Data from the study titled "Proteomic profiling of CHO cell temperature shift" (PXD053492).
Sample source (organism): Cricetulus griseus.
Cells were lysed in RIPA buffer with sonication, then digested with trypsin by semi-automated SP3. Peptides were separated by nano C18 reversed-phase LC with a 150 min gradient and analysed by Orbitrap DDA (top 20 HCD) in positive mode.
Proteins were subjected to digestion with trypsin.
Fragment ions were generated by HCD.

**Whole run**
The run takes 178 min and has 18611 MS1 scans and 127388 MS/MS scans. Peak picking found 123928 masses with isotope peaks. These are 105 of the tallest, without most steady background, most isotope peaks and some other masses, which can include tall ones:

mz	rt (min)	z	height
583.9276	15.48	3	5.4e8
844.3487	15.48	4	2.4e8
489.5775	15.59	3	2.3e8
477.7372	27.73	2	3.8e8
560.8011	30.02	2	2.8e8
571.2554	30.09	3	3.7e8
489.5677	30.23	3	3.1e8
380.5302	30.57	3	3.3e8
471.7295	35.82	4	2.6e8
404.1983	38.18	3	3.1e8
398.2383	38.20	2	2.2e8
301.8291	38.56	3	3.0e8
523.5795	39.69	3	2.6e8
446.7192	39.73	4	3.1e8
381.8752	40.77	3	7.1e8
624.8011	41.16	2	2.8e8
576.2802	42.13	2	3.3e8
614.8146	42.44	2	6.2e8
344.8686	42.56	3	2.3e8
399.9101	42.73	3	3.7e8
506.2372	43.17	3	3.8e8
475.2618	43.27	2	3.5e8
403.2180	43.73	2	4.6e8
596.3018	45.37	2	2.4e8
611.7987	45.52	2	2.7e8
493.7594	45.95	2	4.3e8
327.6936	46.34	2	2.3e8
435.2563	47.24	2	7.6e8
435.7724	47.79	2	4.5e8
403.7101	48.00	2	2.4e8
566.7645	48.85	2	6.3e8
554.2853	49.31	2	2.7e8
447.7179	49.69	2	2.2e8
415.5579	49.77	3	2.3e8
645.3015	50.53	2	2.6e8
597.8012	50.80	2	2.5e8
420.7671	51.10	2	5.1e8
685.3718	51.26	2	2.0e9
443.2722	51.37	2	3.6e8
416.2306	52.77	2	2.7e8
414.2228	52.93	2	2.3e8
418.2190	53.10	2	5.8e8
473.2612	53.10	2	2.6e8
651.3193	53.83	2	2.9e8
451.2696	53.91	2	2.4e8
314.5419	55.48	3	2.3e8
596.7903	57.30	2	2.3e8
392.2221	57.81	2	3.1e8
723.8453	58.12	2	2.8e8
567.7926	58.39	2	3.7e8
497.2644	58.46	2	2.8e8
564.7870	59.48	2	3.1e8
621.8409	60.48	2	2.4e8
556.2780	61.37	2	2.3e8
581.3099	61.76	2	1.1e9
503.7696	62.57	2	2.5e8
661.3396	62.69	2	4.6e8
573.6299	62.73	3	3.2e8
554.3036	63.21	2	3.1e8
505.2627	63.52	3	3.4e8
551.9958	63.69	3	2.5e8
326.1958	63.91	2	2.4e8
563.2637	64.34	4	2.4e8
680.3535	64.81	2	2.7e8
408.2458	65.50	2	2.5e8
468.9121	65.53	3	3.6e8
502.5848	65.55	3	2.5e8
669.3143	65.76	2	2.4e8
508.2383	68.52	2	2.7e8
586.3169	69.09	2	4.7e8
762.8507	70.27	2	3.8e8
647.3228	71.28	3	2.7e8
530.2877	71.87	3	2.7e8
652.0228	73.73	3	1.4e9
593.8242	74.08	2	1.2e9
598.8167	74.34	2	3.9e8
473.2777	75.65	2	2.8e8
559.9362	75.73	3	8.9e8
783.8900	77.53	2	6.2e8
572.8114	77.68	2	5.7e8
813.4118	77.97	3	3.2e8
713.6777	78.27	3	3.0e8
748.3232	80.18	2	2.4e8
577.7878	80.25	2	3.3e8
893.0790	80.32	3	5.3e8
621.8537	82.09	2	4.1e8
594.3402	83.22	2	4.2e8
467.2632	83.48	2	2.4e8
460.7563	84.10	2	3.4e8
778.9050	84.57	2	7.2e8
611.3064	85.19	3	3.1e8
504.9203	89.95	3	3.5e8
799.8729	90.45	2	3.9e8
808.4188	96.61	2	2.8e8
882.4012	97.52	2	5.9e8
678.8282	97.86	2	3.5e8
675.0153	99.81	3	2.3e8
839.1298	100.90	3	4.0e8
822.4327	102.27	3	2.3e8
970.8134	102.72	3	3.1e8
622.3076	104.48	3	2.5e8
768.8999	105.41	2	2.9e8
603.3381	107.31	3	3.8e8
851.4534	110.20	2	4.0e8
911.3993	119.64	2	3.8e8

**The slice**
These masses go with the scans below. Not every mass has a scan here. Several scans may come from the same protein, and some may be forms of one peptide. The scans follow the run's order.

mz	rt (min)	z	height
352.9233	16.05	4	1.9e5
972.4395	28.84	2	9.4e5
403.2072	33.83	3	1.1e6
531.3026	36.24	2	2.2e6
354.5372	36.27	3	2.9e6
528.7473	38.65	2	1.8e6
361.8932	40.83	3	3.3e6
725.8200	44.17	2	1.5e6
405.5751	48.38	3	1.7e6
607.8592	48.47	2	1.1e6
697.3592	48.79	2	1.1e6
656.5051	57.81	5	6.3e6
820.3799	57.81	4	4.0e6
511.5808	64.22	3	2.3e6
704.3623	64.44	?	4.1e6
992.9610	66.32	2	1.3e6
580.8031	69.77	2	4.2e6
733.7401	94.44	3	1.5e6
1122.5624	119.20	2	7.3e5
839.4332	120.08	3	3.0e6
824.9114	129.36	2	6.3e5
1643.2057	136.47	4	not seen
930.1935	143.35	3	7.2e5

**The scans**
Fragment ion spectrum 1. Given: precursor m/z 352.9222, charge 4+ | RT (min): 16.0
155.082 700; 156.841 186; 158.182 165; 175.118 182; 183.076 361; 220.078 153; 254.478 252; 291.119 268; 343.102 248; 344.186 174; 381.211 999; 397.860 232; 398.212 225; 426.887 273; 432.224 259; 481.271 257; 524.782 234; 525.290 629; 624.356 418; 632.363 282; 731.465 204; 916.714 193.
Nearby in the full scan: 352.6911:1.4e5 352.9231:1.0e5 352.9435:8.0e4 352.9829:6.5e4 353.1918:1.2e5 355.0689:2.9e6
Ranking:
#1 EAC[+57.0215]SSIHVNHVR (prob. 99%)
From: Acyl-coenzyme A thioesterase 9, mitochondrial (Acot9, G3I903)
Annotated peaks: 381.211 (y6++); 525.290 (y4); 624.356 (y5); 183.076 (b2-H2O); 481.271 (y8++); 254.478 (y6+++); 343.102 (b3-H2O); 524.782 (y9++); 175.118 (y1)

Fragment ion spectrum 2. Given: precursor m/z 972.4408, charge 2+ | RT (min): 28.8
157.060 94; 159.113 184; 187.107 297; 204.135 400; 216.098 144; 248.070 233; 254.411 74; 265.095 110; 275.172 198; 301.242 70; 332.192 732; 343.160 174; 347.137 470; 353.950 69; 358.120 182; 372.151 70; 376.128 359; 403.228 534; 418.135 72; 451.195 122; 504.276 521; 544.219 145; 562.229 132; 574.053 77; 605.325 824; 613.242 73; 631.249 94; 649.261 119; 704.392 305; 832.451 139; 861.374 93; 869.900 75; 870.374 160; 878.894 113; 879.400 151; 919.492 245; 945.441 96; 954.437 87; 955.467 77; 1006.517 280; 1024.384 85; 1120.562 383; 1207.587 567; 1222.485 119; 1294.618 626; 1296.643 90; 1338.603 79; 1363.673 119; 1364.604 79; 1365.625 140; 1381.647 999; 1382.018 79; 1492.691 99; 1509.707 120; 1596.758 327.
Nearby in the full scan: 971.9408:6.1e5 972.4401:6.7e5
Ranking:
#1 SVC[+57.0215]SQSSSNSSQVTTAGAGK picked at isotope +1 (prob. 99%)
From: CDKN2A-interacting protein isoform X3 (Cdkn2aip, A0A9J7EYW8)
Annotated peaks: 1381.647 (y15); 605.325 (y7); 332.192 (y4); 1294.618 (y14); 1207.587 (y13); 403.228 (y5); 504.276 (y6); 347.137 (b3); 204.135 (y2); 1120.562 (y12); 376.128 (C[+57.0215]SQ internal); 1596.758 (y17); 704.392 (y8); 187.107 (b2); 1006.517 (y11); 919.492 (y10); 248.070 (C[+57.0215]S internal); 275.172 (y3); 159.113 (a2); 358.120 (C[+57.0215]SQ-H2O internal); 870.374 (y18-NH3++); 879.400 (y18++ isotope); 544.219 (b5-H2O); 216.098 (SQ internal); 832.451 (y9); 562.229 (b5); 1509.707 (y16); 649.261 (b6); 878.894 (y18++); 1492.691 (y16-NH3); 631.249 (b6-H2O); 1024.384 (b10)

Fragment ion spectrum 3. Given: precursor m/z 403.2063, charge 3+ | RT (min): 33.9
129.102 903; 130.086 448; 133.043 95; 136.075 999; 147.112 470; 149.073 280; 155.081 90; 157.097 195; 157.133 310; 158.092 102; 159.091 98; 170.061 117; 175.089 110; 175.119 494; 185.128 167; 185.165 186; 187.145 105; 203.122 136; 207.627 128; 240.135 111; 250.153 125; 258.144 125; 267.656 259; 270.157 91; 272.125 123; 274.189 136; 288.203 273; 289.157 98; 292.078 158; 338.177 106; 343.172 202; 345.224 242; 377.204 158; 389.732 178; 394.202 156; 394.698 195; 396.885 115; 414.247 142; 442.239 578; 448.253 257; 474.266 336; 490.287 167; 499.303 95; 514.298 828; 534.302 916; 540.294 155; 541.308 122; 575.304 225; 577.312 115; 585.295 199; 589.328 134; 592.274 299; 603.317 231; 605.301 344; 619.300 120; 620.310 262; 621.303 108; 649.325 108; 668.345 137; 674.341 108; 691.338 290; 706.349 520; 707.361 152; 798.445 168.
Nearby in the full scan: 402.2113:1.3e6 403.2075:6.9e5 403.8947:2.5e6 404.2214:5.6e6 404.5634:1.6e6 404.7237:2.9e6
Ranking:
#1 ARDVYEEAVR (prob. 99%)
From: Pre-mRNA-splicing factor SYF1 (Xab2, G3HWW6)
Annotated peaks: 136.075 (imm(Y)); 442.239 (b4); 175.119 (y1); 605.301 (b5); 474.266 (y4); 345.224 (y3); 603.317 (y5); 343.172 (b3); 585.295 (y5-H2O); 414.247 (a4); 274.189 (y2); 577.312 (a5); 158.092 (y1-NH3)

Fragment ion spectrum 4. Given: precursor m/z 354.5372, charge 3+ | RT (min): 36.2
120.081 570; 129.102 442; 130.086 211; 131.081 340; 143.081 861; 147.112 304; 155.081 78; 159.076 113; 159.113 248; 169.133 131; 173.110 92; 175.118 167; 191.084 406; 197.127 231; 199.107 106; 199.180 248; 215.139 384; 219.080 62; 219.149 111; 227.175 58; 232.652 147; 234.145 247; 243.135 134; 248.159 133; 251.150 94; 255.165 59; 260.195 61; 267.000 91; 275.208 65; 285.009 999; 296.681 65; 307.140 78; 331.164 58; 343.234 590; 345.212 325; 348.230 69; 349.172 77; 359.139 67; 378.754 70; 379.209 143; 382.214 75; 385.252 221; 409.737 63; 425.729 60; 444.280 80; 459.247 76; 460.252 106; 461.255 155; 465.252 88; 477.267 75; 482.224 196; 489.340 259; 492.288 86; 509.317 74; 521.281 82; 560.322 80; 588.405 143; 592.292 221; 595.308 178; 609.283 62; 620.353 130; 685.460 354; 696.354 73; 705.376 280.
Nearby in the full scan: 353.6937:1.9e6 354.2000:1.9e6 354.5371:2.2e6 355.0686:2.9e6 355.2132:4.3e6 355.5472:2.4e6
Ranking:
#1 SMSAPVTLKK (prob. 99%)
From: Acyl-coenzyme A thioesterase 9, mitochondrial (Acot9, G3I903)
Annotated peaks: 343.234 (y6++); 129.102 (y1-H2O); 191.084 (a2); 685.460 (y6); 147.112 (y1); 489.340 (y4); 130.086 (y1-NH3); 588.405 (y5); 378.754 (y7++); 359.139 (b4-H2O); 275.208 (y2); 219.080 (b2)

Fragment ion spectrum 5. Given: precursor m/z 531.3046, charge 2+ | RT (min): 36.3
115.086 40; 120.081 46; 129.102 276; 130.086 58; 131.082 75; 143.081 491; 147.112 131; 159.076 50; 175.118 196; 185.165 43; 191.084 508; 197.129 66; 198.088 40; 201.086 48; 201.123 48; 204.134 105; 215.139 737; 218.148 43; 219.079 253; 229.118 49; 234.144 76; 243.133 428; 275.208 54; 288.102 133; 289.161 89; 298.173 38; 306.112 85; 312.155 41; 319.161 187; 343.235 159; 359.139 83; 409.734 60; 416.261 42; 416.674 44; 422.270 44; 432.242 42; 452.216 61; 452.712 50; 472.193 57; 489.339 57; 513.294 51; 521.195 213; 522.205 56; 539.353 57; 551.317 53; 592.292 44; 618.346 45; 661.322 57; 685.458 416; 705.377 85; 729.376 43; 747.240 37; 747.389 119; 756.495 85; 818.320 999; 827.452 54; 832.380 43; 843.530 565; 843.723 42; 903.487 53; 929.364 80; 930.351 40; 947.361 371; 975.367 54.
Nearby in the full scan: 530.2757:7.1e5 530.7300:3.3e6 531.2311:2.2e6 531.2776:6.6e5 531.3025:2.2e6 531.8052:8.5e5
The same neutral mass as scan 4, at another charge and at about the same time. Recurring here: scan 4's b2, y1, y2, y4, y6 and y6++.
Ranking:
#1 SMSAPVTLKK (prob. 99%)
From: Acyl-coenzyme A thioesterase 9, mitochondrial (Acot9, G3I903)
Annotated peaks: 843.530 (y8); 191.084 (a2); 685.458 (y6); 129.102 (y1-H2O); 219.079 (b2); 343.235 (y6++); 288.102 (b3-H2O); 147.112 (y1); 756.495 (y7); 306.112 (b3); 359.139 (b4-H2O); 130.086 (y1-NH3); 489.339 (y4); 539.353 (PVTLK internal); 275.208 (y2); 422.270 (y8++); 298.173 (PVT internal)

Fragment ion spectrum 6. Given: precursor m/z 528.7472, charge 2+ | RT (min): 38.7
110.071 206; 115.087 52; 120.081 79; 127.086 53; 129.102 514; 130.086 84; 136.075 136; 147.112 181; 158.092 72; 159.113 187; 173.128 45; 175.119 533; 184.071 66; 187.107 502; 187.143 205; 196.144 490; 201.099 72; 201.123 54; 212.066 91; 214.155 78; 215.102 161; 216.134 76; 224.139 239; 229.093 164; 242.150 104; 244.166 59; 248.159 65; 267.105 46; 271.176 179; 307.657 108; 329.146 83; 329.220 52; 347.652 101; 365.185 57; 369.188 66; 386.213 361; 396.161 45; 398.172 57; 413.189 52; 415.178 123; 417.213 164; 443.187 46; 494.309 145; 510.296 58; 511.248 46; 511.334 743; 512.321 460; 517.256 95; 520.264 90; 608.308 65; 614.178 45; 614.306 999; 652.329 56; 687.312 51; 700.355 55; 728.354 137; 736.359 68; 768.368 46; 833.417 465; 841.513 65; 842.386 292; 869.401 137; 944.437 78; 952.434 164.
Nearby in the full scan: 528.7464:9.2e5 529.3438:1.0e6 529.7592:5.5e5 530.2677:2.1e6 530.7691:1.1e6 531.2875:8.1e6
Ranking:
#1 DVNNPMPNR (prob. 99%)
From: Polypeptide N-acetylgalactosaminyltransferase (Galnt7, A0A8C2LPC3)
Annotated peaks: 614.306 (y5); 175.119 (y1); 187.107 (a2); 386.213 (y3); 842.386 (y7); 215.102 (b2); 728.354 (y6); 307.657 (y5++); 517.256 (y4); 329.146 (b3); 158.092 (y1-NH3); 369.188 (y3-NH3); 413.189 (y7-NH3++); 443.187 (b4)

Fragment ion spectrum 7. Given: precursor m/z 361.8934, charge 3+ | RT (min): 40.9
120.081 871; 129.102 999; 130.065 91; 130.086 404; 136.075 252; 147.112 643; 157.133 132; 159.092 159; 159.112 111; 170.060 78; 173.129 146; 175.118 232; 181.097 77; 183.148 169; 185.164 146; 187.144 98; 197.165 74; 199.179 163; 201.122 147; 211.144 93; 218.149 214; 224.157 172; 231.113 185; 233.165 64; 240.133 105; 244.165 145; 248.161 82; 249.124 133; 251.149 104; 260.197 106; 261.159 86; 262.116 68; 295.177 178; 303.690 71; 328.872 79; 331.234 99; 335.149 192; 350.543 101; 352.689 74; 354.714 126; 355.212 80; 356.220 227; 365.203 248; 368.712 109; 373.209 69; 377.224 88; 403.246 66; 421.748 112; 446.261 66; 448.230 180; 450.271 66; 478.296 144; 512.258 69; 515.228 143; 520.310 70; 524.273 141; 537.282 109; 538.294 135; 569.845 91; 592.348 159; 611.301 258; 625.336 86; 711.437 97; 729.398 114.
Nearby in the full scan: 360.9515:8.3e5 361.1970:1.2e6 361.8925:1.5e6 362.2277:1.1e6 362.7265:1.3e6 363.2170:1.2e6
Ranking:
#1 KLLHNFLAK (prob. 99%)
From: Acyl-coenzyme A thioesterase 9, mitochondrial (Acot9, G3I903)
Annotated peaks: 129.102 (y1-H2O); 120.081 (imm(F)); 147.112 (y1); 130.086 (y1-NH3); 365.203 (y6++); 356.220 (precursor-NH3+++); 218.149 (y2); 295.177 (b5-NH3++); 592.348 (y5); 201.122 (y2-NH3); 478.296 (y4); 729.398 (y6); 421.748 (y7++); 368.712 (b6-NH3++); 331.234 (y3); 377.224 (b6++); 303.690 (b5++); 512.258 (LHNF internal)

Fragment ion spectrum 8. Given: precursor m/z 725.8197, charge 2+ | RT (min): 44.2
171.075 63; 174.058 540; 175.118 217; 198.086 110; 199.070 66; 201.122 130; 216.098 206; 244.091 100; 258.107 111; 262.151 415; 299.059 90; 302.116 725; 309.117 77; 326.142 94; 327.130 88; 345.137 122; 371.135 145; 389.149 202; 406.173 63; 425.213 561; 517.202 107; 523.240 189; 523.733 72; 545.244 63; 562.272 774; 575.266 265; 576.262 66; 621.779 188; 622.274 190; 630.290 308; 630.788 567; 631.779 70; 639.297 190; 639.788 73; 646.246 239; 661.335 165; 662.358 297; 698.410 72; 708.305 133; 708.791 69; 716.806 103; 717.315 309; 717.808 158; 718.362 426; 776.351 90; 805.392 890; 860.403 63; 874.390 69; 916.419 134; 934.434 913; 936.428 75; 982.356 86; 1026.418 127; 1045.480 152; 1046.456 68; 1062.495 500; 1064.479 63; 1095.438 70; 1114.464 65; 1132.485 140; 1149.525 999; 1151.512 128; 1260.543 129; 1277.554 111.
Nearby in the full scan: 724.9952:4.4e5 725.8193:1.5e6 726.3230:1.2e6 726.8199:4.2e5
Ranking:
#1 [+42.0106]-MQSQESGVHYSR (prob. 99%)
From: Small integral membrane protein 1 (Smim1, G3IHE9)
Annotated peaks: 1149.525 (y10); 934.434 (y8); 805.392 (y7); 562.272 (y4); 302.116 (b2); 630.788 (y11-NH3++); 425.213 (y3); 174.058 (b1); 1062.495 (y9); 718.362 (y6); 262.151 (y2); 717.315 (precursor-NH3++); 630.290 (y11-H2O++); 575.266 (y10++); 646.246 (b5); 175.118 (y1); 216.098 (QS internal); 389.149 (b3); 639.297 (y11++); 523.240 (y9-NH3++); 661.335 (y5); 371.135 (b3-H2O); 916.419 (y8-H2O); 1026.418 (b9); 345.137 (SQE internal); 258.107 (QE internal); 198.086 (QS-H2O internal); 517.202 (b4); 327.130 (SQE-H2O internal); 545.244 (y4-NH3)

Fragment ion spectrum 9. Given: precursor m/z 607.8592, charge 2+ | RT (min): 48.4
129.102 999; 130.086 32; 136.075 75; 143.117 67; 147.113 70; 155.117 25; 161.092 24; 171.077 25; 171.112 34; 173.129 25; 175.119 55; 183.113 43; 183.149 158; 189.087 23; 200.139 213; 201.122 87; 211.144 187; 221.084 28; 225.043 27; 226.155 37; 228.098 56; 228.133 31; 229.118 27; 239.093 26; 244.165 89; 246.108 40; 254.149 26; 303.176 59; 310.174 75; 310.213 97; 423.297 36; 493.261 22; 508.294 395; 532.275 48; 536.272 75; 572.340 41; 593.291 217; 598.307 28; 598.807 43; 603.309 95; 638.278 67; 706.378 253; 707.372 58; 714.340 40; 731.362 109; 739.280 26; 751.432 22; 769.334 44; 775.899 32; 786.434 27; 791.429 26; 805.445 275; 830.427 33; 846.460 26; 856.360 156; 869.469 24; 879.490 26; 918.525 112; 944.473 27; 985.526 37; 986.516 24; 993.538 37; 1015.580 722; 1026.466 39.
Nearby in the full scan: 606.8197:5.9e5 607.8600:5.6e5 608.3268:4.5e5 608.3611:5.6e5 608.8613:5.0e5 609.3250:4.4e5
Ranking:
#1 AKPLVLGPEYK (prob. 99%)
From: Polypeptide N-acetylgalactosaminyltransferase (Galnt7, A0A8C2LPC3)
Annotated peaks: 129.102 (y1-H2O); 1015.580 (y9); 508.294 (y9++); 805.445 (y7); 706.378 (y6); 593.291 (y5); 200.139 (b2); 918.525 (y8); 310.213 (PLV internal); 536.272 (y4); 136.075 (imm(Y)); 310.174 (y2); 147.113 (y1); 143.117 (LG-CO internal); 183.113 (b2-NH3); 572.340 (y10++); 226.155 (KP internal); 423.297 (PLVL internal); 171.112 (LG internal); 130.086 (y1-NH3)
Another precursor seems to contribute: LPKPDSLQNVQASSNPK, 3+, precursor 608.33. Ions: 211.144 (b2); 244.165 (y2); 532.275 (y5); 603.309 (y6); 731.362 (y7); 751.432 (b7); 879.490 (b8); 944.473 (y9); 993.538 (b9)

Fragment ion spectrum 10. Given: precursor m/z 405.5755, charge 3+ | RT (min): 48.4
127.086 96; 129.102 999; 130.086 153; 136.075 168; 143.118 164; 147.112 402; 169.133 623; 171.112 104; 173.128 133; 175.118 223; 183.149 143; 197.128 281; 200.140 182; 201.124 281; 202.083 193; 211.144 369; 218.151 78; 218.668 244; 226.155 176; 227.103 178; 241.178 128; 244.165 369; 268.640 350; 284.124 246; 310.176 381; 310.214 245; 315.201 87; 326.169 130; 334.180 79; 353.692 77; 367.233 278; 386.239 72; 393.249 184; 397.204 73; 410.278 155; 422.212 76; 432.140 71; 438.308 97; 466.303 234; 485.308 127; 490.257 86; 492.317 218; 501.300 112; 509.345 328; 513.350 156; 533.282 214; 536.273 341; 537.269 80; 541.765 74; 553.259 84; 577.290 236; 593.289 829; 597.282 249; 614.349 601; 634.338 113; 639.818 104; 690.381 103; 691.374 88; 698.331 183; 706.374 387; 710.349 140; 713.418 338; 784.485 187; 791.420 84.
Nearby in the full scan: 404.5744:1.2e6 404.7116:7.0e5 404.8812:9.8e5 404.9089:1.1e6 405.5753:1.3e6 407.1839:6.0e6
Same neutral mass as scan 9, at another charge and at about the same time. Recurring here: that scan's b2, y1, y2, y4, y5 and y6.
Ranking:
#1 AKPLVLGPEYK (prob. 99%)
From: Polypeptide N-acetylgalactosaminyltransferase (Galnt7, A0A8C2LPC3)
Annotated peaks: 129.102 (y1-H2O); 593.289 (y5); 147.112 (y1); 706.374 (y6); 310.176 (y2); 268.640 (y4++); 536.273 (y4); 509.345 (b5); 197.128 (b4-NH3++); 367.233 (VLGP internal); 284.124 (GPE internal); 310.214 (PLV internal); 492.317 (b5-NH3); 393.249 (b4-NH3); 200.140 (b2); 136.075 (imm(Y)); 410.278 (b4); 130.086 (y1-NH3); 438.308 (KPLV internal); 353.692 (y6++); 397.204 (LGPE internal)

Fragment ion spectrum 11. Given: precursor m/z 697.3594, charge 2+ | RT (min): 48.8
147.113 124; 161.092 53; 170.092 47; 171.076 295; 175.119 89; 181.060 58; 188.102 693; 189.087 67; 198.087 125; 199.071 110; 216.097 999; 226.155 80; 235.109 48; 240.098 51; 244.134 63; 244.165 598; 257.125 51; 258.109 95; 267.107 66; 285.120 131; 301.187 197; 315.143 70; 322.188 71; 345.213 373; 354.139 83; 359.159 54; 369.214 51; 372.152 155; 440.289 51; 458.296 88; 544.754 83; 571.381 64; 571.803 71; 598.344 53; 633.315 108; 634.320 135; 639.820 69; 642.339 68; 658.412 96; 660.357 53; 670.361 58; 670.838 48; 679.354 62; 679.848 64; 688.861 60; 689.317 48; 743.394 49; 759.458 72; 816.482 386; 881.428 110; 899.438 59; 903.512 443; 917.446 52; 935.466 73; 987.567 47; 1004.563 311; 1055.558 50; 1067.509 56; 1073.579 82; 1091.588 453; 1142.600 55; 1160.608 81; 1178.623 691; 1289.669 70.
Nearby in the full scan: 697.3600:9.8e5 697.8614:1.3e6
Ranking:
#1 NTSSTSGTSLLTPK (prob. 99%)
From: CDKN2A-interacting protein isoform X3 (Cdkn2aip, A0A9J7EYW8)
Annotated peaks: 216.097 (b2); 188.102 (a2); 1178.623 (y12); 244.165 (y2); 1091.588 (y11); 903.512 (y9); 816.482 (y8); 345.213 (y3); 1004.563 (y10); 171.076 (TS-H2O internal); 372.152 (b4-H2O); 285.120 (b3-H2O); 198.087 (b2-H2O); 147.113 (y1); 199.071 (b2-NH3); 658.412 (y6); 458.296 (y4); 1073.579 (y11-H2O); 1160.608 (y12-H2O); 226.155 (y2-H2O); 759.458 (y7); 189.087 (TS internal); 571.381 (y5); 161.092 (TS-CO internal); 440.289 (y4-H2O)

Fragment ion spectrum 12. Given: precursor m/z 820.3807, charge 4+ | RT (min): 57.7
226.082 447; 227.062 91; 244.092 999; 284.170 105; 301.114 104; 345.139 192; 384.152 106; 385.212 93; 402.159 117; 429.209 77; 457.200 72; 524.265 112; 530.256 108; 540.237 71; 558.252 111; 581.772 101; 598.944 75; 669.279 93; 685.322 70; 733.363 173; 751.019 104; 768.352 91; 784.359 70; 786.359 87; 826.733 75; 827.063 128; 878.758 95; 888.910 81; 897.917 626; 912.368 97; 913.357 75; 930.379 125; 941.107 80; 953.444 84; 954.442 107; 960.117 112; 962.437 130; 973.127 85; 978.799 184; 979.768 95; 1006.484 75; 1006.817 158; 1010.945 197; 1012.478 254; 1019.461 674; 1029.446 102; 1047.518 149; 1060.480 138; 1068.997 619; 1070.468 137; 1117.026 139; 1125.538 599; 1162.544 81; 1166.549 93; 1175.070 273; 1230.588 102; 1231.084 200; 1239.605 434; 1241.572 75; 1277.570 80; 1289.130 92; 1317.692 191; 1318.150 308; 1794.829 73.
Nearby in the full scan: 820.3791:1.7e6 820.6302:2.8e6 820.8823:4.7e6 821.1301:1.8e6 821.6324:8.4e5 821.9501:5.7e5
Ranking:
#1 NETGGGEGVEVLVNEPYEKDDGEKGQYTHK (prob. 99%)
From: Phosphatidylinositol transfer protein alpha isoform (Pitpna, A0A9J7GF23)
Annotated peaks: 244.092 (b2); 1019.461 (y17++); 897.917 (y15++); 1068.997 (y18++); 1125.538 (y19++); 226.082 (b2-H2O); 1239.605 (y21++); 1175.070 (y20++); 1012.478 (y28+++); 1231.084 (y21-NH3++); 1010.945 (y17-NH3++); 345.139 (b3); 978.799 (y27+++); 733.363 (y6); 1047.518 (y9); 1117.026 (y19-NH3++); 1060.480 (y18-NH3++); 962.437 (y16++); 827.063 (y21+++ isotope); 930.379 (b10); 402.159 (b4); 524.265 (y9++); 384.152 (b4-H2O); 284.170 (y2); 301.114 (GGGE internal); 1029.446 (b11); 1230.588 (y21-H2O++); 581.772 (y10++); 912.368 (b10-H2O); 878.758 (y23+++); 385.212 (y3); 1166.549 (y20-NH3++); 1289.130 (y22++); 227.062 (b2-NH3); 953.444 (y16-H2O++); 1162.544 (y10); 888.910 (y15-H2O++); 1277.570 (y11); 598.944 (y15+++); 826.733 (y21+++); 913.357 (b10-NH3); 1794.829 (y15)

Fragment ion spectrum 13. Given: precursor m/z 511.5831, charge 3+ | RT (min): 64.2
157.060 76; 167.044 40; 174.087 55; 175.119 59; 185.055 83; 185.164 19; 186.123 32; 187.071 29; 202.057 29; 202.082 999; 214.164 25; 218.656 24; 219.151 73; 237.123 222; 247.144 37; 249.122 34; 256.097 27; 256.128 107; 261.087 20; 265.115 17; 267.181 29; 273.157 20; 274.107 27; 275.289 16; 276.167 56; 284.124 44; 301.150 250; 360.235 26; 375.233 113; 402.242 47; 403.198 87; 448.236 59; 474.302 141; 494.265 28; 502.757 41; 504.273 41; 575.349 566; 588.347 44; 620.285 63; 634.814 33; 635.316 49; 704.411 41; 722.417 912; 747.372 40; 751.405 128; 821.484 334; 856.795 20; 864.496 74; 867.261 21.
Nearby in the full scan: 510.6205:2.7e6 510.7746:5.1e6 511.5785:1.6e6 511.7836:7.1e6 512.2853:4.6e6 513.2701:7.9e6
Ranking:
#1 TYGESMLYLDGKR (prob. 90%)
From: Acyl-coenzyme A thioesterase 9, mitochondrial (Acot9, G3I903)
Annotated peaks: 237.123 (a2); 751.405 (y6); 864.496 (y7); 175.119 (y1); 635.316 (y11++ isotope); 588.347 (y5); 634.814 (y11++); 360.235 (y3); 265.115 (b2)
Another precursor seems to contribute: SNVFTVVTR, 2+, precursor 511.78. Ions: 202.082 (b2); 276.167 (y2); 301.150 (b3); 375.233 (y3); 474.302 (y4); 575.349 (y5); 722.417 (y6); 821.484 (y7)

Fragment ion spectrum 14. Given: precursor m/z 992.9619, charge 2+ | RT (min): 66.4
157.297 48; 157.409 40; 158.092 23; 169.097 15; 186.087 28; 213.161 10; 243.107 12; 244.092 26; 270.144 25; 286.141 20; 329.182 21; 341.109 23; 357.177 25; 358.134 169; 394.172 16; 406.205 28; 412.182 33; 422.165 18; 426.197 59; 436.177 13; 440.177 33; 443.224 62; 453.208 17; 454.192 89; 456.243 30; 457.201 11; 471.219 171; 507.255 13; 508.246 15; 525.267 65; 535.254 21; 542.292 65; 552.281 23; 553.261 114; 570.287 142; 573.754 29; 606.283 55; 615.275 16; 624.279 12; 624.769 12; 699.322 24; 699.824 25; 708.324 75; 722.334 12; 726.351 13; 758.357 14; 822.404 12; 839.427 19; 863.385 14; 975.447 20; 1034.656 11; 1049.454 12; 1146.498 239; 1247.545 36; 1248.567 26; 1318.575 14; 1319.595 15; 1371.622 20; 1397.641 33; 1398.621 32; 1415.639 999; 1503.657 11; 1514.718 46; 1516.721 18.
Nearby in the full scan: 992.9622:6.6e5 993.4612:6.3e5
Ranking:
#1 NAGDLVPATPGEAADAESGSR (prob. 99%)
From: CDKN2A-interacting protein isoform X3 (Cdkn2aip, A0A9J7EYW8)
Annotated peaks: 1415.639 (y15); 1146.498 (y12); 471.219 (b5); 358.134 (b4); 570.287 (b6); 553.261 (b6-NH3); 454.192 (b5-NH3); 708.324 (y15++); 542.292 (a6); 443.224 (a5); 426.197 (PGEAA internal); 606.283 (y6); 1514.718 (y16); 1247.545 (y13); 1397.641 (y15-H2O); 1398.621 (y15-NH3); 573.754 (y12++); 186.087 (b2); 406.205 (y4); 244.092 (AGD internal); 270.144 (PAT internal); 699.824 (y15-H2O++ isotope); 357.177 (AGDL internal); 699.322 (y15-H2O++); 552.281 (b6-H2O); 158.092 (a2); 341.109 (b4-NH3); 286.141 (GDL internal); 839.427 (b9); 453.208 (b5-H2O); 615.275 (y13-H2O++); 169.097 (PA internal); 863.385 (y9); 1318.575 (y14); 624.279 (y13++); 1049.454 (y11); 243.107 (b3); 822.404 (b9-NH3); 213.161 (LV internal)

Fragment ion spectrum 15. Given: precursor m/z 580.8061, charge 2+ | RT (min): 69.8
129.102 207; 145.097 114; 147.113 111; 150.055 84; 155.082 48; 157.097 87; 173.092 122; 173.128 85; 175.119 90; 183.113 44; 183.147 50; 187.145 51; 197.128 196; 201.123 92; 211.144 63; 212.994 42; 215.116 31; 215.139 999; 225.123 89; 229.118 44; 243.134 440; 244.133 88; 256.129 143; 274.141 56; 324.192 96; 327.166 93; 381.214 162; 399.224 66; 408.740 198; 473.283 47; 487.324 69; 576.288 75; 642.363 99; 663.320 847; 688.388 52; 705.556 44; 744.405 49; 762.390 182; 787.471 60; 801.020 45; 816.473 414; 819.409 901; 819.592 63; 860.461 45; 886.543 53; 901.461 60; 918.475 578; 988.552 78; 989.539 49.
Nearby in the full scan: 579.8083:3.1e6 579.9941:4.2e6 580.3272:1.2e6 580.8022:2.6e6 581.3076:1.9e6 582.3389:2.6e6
Ranking:
#1 EIVGVSTNWR (prob. 99%)
From: Acyl-coenzyme A thioesterase 9, mitochondrial (Acot9, G3I903)
Annotated peaks: 215.139 (a2); 819.409 (y7); 663.320 (y5); 918.475 (y8); 243.134 (b2); 129.102 (VG-CO internal); 762.390 (y6); 381.214 (b4-H2O); 324.192 (b3-H2O); 175.119 (y1); 225.123 (b2-H2O); 157.097 (VG internal); 576.288 (y4); 399.224 (b4)

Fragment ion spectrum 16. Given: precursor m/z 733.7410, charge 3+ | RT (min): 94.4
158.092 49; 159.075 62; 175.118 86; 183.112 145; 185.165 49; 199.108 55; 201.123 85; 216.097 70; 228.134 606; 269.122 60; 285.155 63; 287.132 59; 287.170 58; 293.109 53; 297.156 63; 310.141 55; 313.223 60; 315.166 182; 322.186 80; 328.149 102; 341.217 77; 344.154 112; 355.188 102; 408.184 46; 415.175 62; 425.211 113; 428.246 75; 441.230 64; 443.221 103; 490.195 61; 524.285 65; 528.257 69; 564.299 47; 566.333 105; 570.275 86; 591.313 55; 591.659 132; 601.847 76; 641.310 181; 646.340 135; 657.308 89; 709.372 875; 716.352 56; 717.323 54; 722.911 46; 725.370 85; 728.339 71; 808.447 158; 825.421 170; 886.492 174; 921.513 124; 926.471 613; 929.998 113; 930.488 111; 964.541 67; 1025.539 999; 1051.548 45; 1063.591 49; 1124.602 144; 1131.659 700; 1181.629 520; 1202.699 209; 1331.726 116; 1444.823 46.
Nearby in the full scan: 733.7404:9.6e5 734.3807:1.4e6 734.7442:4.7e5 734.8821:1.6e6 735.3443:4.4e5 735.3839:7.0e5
Ranking:
#1 GAVISPTELEAPILVPHTAQR (prob. 99%)
From: Vacuolar protein sorting-associated protein 52 homolog (Vps52, A0A8C2M3P1)
Annotated peaks: 709.372 (y6); 1131.659 (y10); 228.134 (b3); 1202.699 (y11); 641.310 (PTELEA internal); 886.492 (y16++); 808.447 (y7); 921.513 (y8); 1331.726 (y12); 929.998 (y17++); 566.333 (y10++); 328.149 (PTE internal); 355.188 (y6++); 570.275 (PTELE internal); 175.118 (y1); 341.217 (b4); 601.847 (y11++); 428.246 (b5); 441.230 (PTEL internal); 313.223 (a4); 310.141 (PTE-H2O internal); 158.092 (y1-NH3); 1444.823 (y13); 722.911 (y13++)
Another precursor seems to contribute: GTQGVVTNFEIFR, 2+, precursor 734.38. Ions: 159.075 (b2); 287.132 (b3); 322.186 (y2); 344.154 (b4); 443.221 (b5); 825.421 (y6); 926.471 (y7); 1025.539 (y8); 1124.602 (y9); 1181.629 (y10)

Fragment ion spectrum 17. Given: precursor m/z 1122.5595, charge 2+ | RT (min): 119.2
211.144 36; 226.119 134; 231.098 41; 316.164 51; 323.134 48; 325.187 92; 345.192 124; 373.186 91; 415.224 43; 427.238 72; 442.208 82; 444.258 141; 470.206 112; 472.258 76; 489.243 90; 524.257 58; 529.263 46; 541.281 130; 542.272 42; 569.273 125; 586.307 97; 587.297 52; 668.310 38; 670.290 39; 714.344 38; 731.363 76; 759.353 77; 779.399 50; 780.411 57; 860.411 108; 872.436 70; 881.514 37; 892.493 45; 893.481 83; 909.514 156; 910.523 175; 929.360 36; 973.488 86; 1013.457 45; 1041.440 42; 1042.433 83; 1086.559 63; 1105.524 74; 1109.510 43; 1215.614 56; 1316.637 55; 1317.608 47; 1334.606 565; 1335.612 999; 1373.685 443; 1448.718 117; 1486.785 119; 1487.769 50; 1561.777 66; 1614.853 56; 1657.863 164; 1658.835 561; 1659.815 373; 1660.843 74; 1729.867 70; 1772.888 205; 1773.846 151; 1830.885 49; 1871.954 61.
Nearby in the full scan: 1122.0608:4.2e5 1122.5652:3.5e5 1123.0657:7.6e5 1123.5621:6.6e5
Ranking:
#1 GPAFVNPLIPEN[+0.9840]AEEEELFK (prob. 75%)
From: Acyl-coenzyme A thioesterase 9, mitochondrial (Acot9, G3I903), if the peptide is right
Annotated peaks: 1335.612 (y11); 1658.835 (y14); 1772.888 (y15); 910.523 (b9 isotope); 909.514 (b9); 226.119 (b3); 569.273 (b6-NH3); 1448.718 (y12); 586.307 (b6); 373.186 (b4); 472.258 (b5); 1561.777 (y13); 1871.954 (y16); 779.399 (b8-NH3); 1317.608 (y11-H2O); 892.493 (b9-NH3); 1109.510 (y9); 668.310 (y11++)

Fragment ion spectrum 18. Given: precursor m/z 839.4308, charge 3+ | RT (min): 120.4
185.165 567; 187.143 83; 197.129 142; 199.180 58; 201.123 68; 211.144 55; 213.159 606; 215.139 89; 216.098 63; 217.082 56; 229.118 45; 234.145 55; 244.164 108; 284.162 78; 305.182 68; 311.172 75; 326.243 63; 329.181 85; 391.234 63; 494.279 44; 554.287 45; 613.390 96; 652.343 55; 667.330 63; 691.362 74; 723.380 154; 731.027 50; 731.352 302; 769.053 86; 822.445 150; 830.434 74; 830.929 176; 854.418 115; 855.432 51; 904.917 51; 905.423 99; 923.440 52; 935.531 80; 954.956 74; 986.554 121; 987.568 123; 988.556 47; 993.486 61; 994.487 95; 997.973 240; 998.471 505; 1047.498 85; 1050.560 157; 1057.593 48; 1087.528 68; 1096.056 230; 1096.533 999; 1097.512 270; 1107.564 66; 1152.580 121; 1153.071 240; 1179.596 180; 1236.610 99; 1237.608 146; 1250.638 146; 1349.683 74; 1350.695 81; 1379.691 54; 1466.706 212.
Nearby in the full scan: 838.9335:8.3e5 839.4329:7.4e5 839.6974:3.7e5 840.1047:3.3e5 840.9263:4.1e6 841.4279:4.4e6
Ranking:
#1 VILPVSVDEYQVGQLYSVAEASK, carrying a sodium ion in place of a proton (+21.982 Da) at an undetermined site (prob. 90%)
From: Phosphatidylinositol transfer protein alpha isoform (Pitpna, A0A9J7GF23)
Annotated peaks: 213.159 (b2); 185.165 (a2); 998.471 (y18++ isotope); 997.973 (y18++); 1152.580 (y11); 854.418 (y8); 905.423 (y16++ isotope); 1047.498 (y19++); 284.162 (PVS internal); 691.362 (y7); 305.182 (y3); 1087.528 (y20-NH3++); 326.243 (b3); 234.145 (y2); 1379.691 (y13); 904.917 (y16++)

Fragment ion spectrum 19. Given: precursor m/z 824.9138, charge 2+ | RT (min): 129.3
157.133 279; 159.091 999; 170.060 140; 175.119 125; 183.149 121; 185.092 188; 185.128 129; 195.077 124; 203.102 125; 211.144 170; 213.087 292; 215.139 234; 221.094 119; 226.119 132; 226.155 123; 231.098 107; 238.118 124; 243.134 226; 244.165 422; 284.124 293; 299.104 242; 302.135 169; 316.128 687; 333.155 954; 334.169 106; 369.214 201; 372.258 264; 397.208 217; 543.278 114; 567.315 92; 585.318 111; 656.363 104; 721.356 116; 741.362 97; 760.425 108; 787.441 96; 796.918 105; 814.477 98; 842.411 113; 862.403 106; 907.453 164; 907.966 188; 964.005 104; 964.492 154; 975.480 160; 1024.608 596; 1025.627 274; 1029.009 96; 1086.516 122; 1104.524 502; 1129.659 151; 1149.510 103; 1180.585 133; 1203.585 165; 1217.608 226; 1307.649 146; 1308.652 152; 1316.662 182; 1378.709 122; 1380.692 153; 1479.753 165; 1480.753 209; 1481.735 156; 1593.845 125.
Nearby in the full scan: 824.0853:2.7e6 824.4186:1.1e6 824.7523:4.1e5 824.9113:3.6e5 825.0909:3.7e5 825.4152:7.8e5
Ranking:
#1 IPTSSVAGFDELVWQ (prob. 99%)
From: Protein arginine methyltransferase NDUFAF7 (Ndufaf7, A0A9J7GFV5)
Annotated peaks: 159.091 (imm(W)); 333.155 (y2); 316.128 (y2-NH3); 1104.524 (b11); 1217.608 (b12); 1316.662 (b13); 211.144 (b2); 975.480 (b10); 1086.516 (b11-H2O); 183.149 (a2); 543.278 (PTSSVA internal); 585.318 (b6); 656.363 (b7); 567.315 (b6-H2O)

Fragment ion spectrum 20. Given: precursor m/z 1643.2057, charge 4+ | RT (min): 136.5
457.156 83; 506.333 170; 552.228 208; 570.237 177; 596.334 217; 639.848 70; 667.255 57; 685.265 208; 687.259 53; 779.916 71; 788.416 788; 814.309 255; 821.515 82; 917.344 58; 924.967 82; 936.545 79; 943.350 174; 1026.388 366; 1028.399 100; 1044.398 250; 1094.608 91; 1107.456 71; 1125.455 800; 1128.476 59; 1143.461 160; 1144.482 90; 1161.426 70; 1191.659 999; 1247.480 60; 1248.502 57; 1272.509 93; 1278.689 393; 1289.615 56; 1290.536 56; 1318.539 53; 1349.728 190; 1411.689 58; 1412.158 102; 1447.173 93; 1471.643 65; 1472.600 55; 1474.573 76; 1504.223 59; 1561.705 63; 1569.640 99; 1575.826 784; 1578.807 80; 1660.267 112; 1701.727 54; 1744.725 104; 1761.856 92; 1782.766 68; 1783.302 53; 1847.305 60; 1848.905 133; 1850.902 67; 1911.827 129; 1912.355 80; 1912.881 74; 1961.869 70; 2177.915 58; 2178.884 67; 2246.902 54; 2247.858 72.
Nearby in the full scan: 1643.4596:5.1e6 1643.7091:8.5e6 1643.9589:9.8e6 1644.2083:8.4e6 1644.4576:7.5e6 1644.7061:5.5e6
Ranking: not identified

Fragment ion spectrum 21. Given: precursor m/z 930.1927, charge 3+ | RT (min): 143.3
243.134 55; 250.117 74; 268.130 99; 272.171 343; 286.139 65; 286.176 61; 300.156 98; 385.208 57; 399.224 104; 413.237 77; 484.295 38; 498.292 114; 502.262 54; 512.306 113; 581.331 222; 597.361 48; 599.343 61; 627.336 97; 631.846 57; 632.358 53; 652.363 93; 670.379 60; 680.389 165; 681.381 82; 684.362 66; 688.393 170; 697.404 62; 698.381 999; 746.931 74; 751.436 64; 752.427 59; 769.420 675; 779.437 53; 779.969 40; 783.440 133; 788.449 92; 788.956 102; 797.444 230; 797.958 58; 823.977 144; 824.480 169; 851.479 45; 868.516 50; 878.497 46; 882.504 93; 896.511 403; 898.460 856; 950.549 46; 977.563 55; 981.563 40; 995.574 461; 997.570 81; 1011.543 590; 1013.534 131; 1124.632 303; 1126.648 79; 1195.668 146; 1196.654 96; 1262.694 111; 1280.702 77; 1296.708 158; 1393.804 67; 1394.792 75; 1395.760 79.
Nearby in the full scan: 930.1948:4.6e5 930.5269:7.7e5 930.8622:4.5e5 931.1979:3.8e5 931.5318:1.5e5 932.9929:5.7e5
Ranking:
#1 LGELVDGLVVPSTLVTAILEAPVTEPR (prob. 99%)
From: Vacuolar protein sorting-associated protein 52 homolog (Vps52, A0A8C2M3P1)
Annotated peaks: 698.381 (y6); 898.460 (y8); 769.420 (y7); 1011.543 (y9); 995.574 (b10); 896.511 (b9); 272.171 (y2); 1124.632 (y10); 797.444 (b8); 1296.708 (y12); 1195.668 (y11); 498.292 (PSTLV internal); 512.306 (b5); 1262.694 (b13-H2O); 399.224 (GELV internal); 300.156 (b3); 627.336 (b6); 1395.760 (y13); 413.237 (b4); 1280.702 (b13); 1394.792 (precursor++); 1393.804 (b14); 684.362 (b7); 286.139 (DGL internal); 286.176 (TAI internal); 385.208 (y7++); 977.563 (b10-H2O); 243.134 (EL internal); 502.262 (y4); 779.437 (b8-H2O); 868.516 (a9); 878.497 (b9-H2O)

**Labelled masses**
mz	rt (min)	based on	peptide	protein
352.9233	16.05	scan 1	EAC[+57.0215]SSIHVNHVR	Acot9
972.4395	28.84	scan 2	SVC[+57.0215]SQSSSNSSQVTTAGAGK picked at isotope +1	Cdkn2aip
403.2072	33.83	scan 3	ARDVYEEAVR	Xab2
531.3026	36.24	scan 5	SMSAPVTLKK	Acot9
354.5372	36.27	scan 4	SMSAPVTLKK	Acot9
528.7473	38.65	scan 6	DVNNPMPNR	Galnt7
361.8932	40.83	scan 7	KLLHNFLAK	Acot9
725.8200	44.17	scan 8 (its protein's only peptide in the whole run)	[+42.0106]-MQSQESGVHYSR	Smim1 (rests on one peptide)
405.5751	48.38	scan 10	AKPLVLGPEYK	Galnt7
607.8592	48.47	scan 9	AKPLVLGPEYK	Galnt7
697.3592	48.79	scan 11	NTSSTSGTSLLTPK	Cdkn2aip
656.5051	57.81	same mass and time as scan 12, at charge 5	NETGGGEGVEVLVNEPYEKDDGEKGQYTHK	Pitpna
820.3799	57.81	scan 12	NETGGGEGVEVLVNEPYEKDDGEKGQYTHK	Pitpna
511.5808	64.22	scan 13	TYGESMLYLDGKR	Acot9
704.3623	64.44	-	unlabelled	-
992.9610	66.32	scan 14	NAGDLVPATPGEAADAESGSR	Cdkn2aip
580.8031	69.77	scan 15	EIVGVSTNWR	Acot9
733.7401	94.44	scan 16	GAVISPTELEAPILVPHTAQR	Vps52
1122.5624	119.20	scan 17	GPAFVNPLIPEN[+0.9840]AEEEELFK (uncertain)	Acot9, if the peptide is right
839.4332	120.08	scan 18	VILPVSVDEYQVGQLYSVAEASK with a sodium ion in place of a proton (+21.982 Da) (unlocalised)	Pitpna
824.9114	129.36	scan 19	IPTSSVAGFDELVWQ	Ndufaf7
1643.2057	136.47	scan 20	unlabelled	-
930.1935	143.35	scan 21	LGELVDGLVVPSTLVTAILEAPVTEPR	Vps52

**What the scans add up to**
- Scans 1, 4, 5, 7, 13 and 15: 5 peptides of Acyl-coenzyme A thioesterase 9, mitochondrial (Acot9, G3I903). These scans cover residues 39-50, 55-64, 74-82, 418-430 and 434-443 of its 449 residues. Scan 17 may belong here too.
- Scans 2, 11 and 14: 3 peptides of CDKN2A-interacting protein isoform X3 (Cdkn2aip, A0A9J7EYW8). These scans cover residues 42-62, 197-216 and 324-337 of its 569 residues.
- Scans 6, 9 and 10: 2 peptides of Polypeptide N-acetylgalactosaminyltransferase (Galnt7, A0A8C2LPC3). These scans cover residues 46-54 and 153-163 of its 657 residues.
- Scans 12 and 18: 2 peptides of Phosphatidylinositol transfer protein alpha isoform (Pitpna, A0A9J7GF23). These scans cover residues 24-76 of its 286 residues.
- Scans 16 and 21: 2 peptides of Vacuolar protein sorting-associated protein 52 homolog (Vps52, A0A8C2M3P1). These scans cover residues 168-194 and 351-371 of its 723 residues.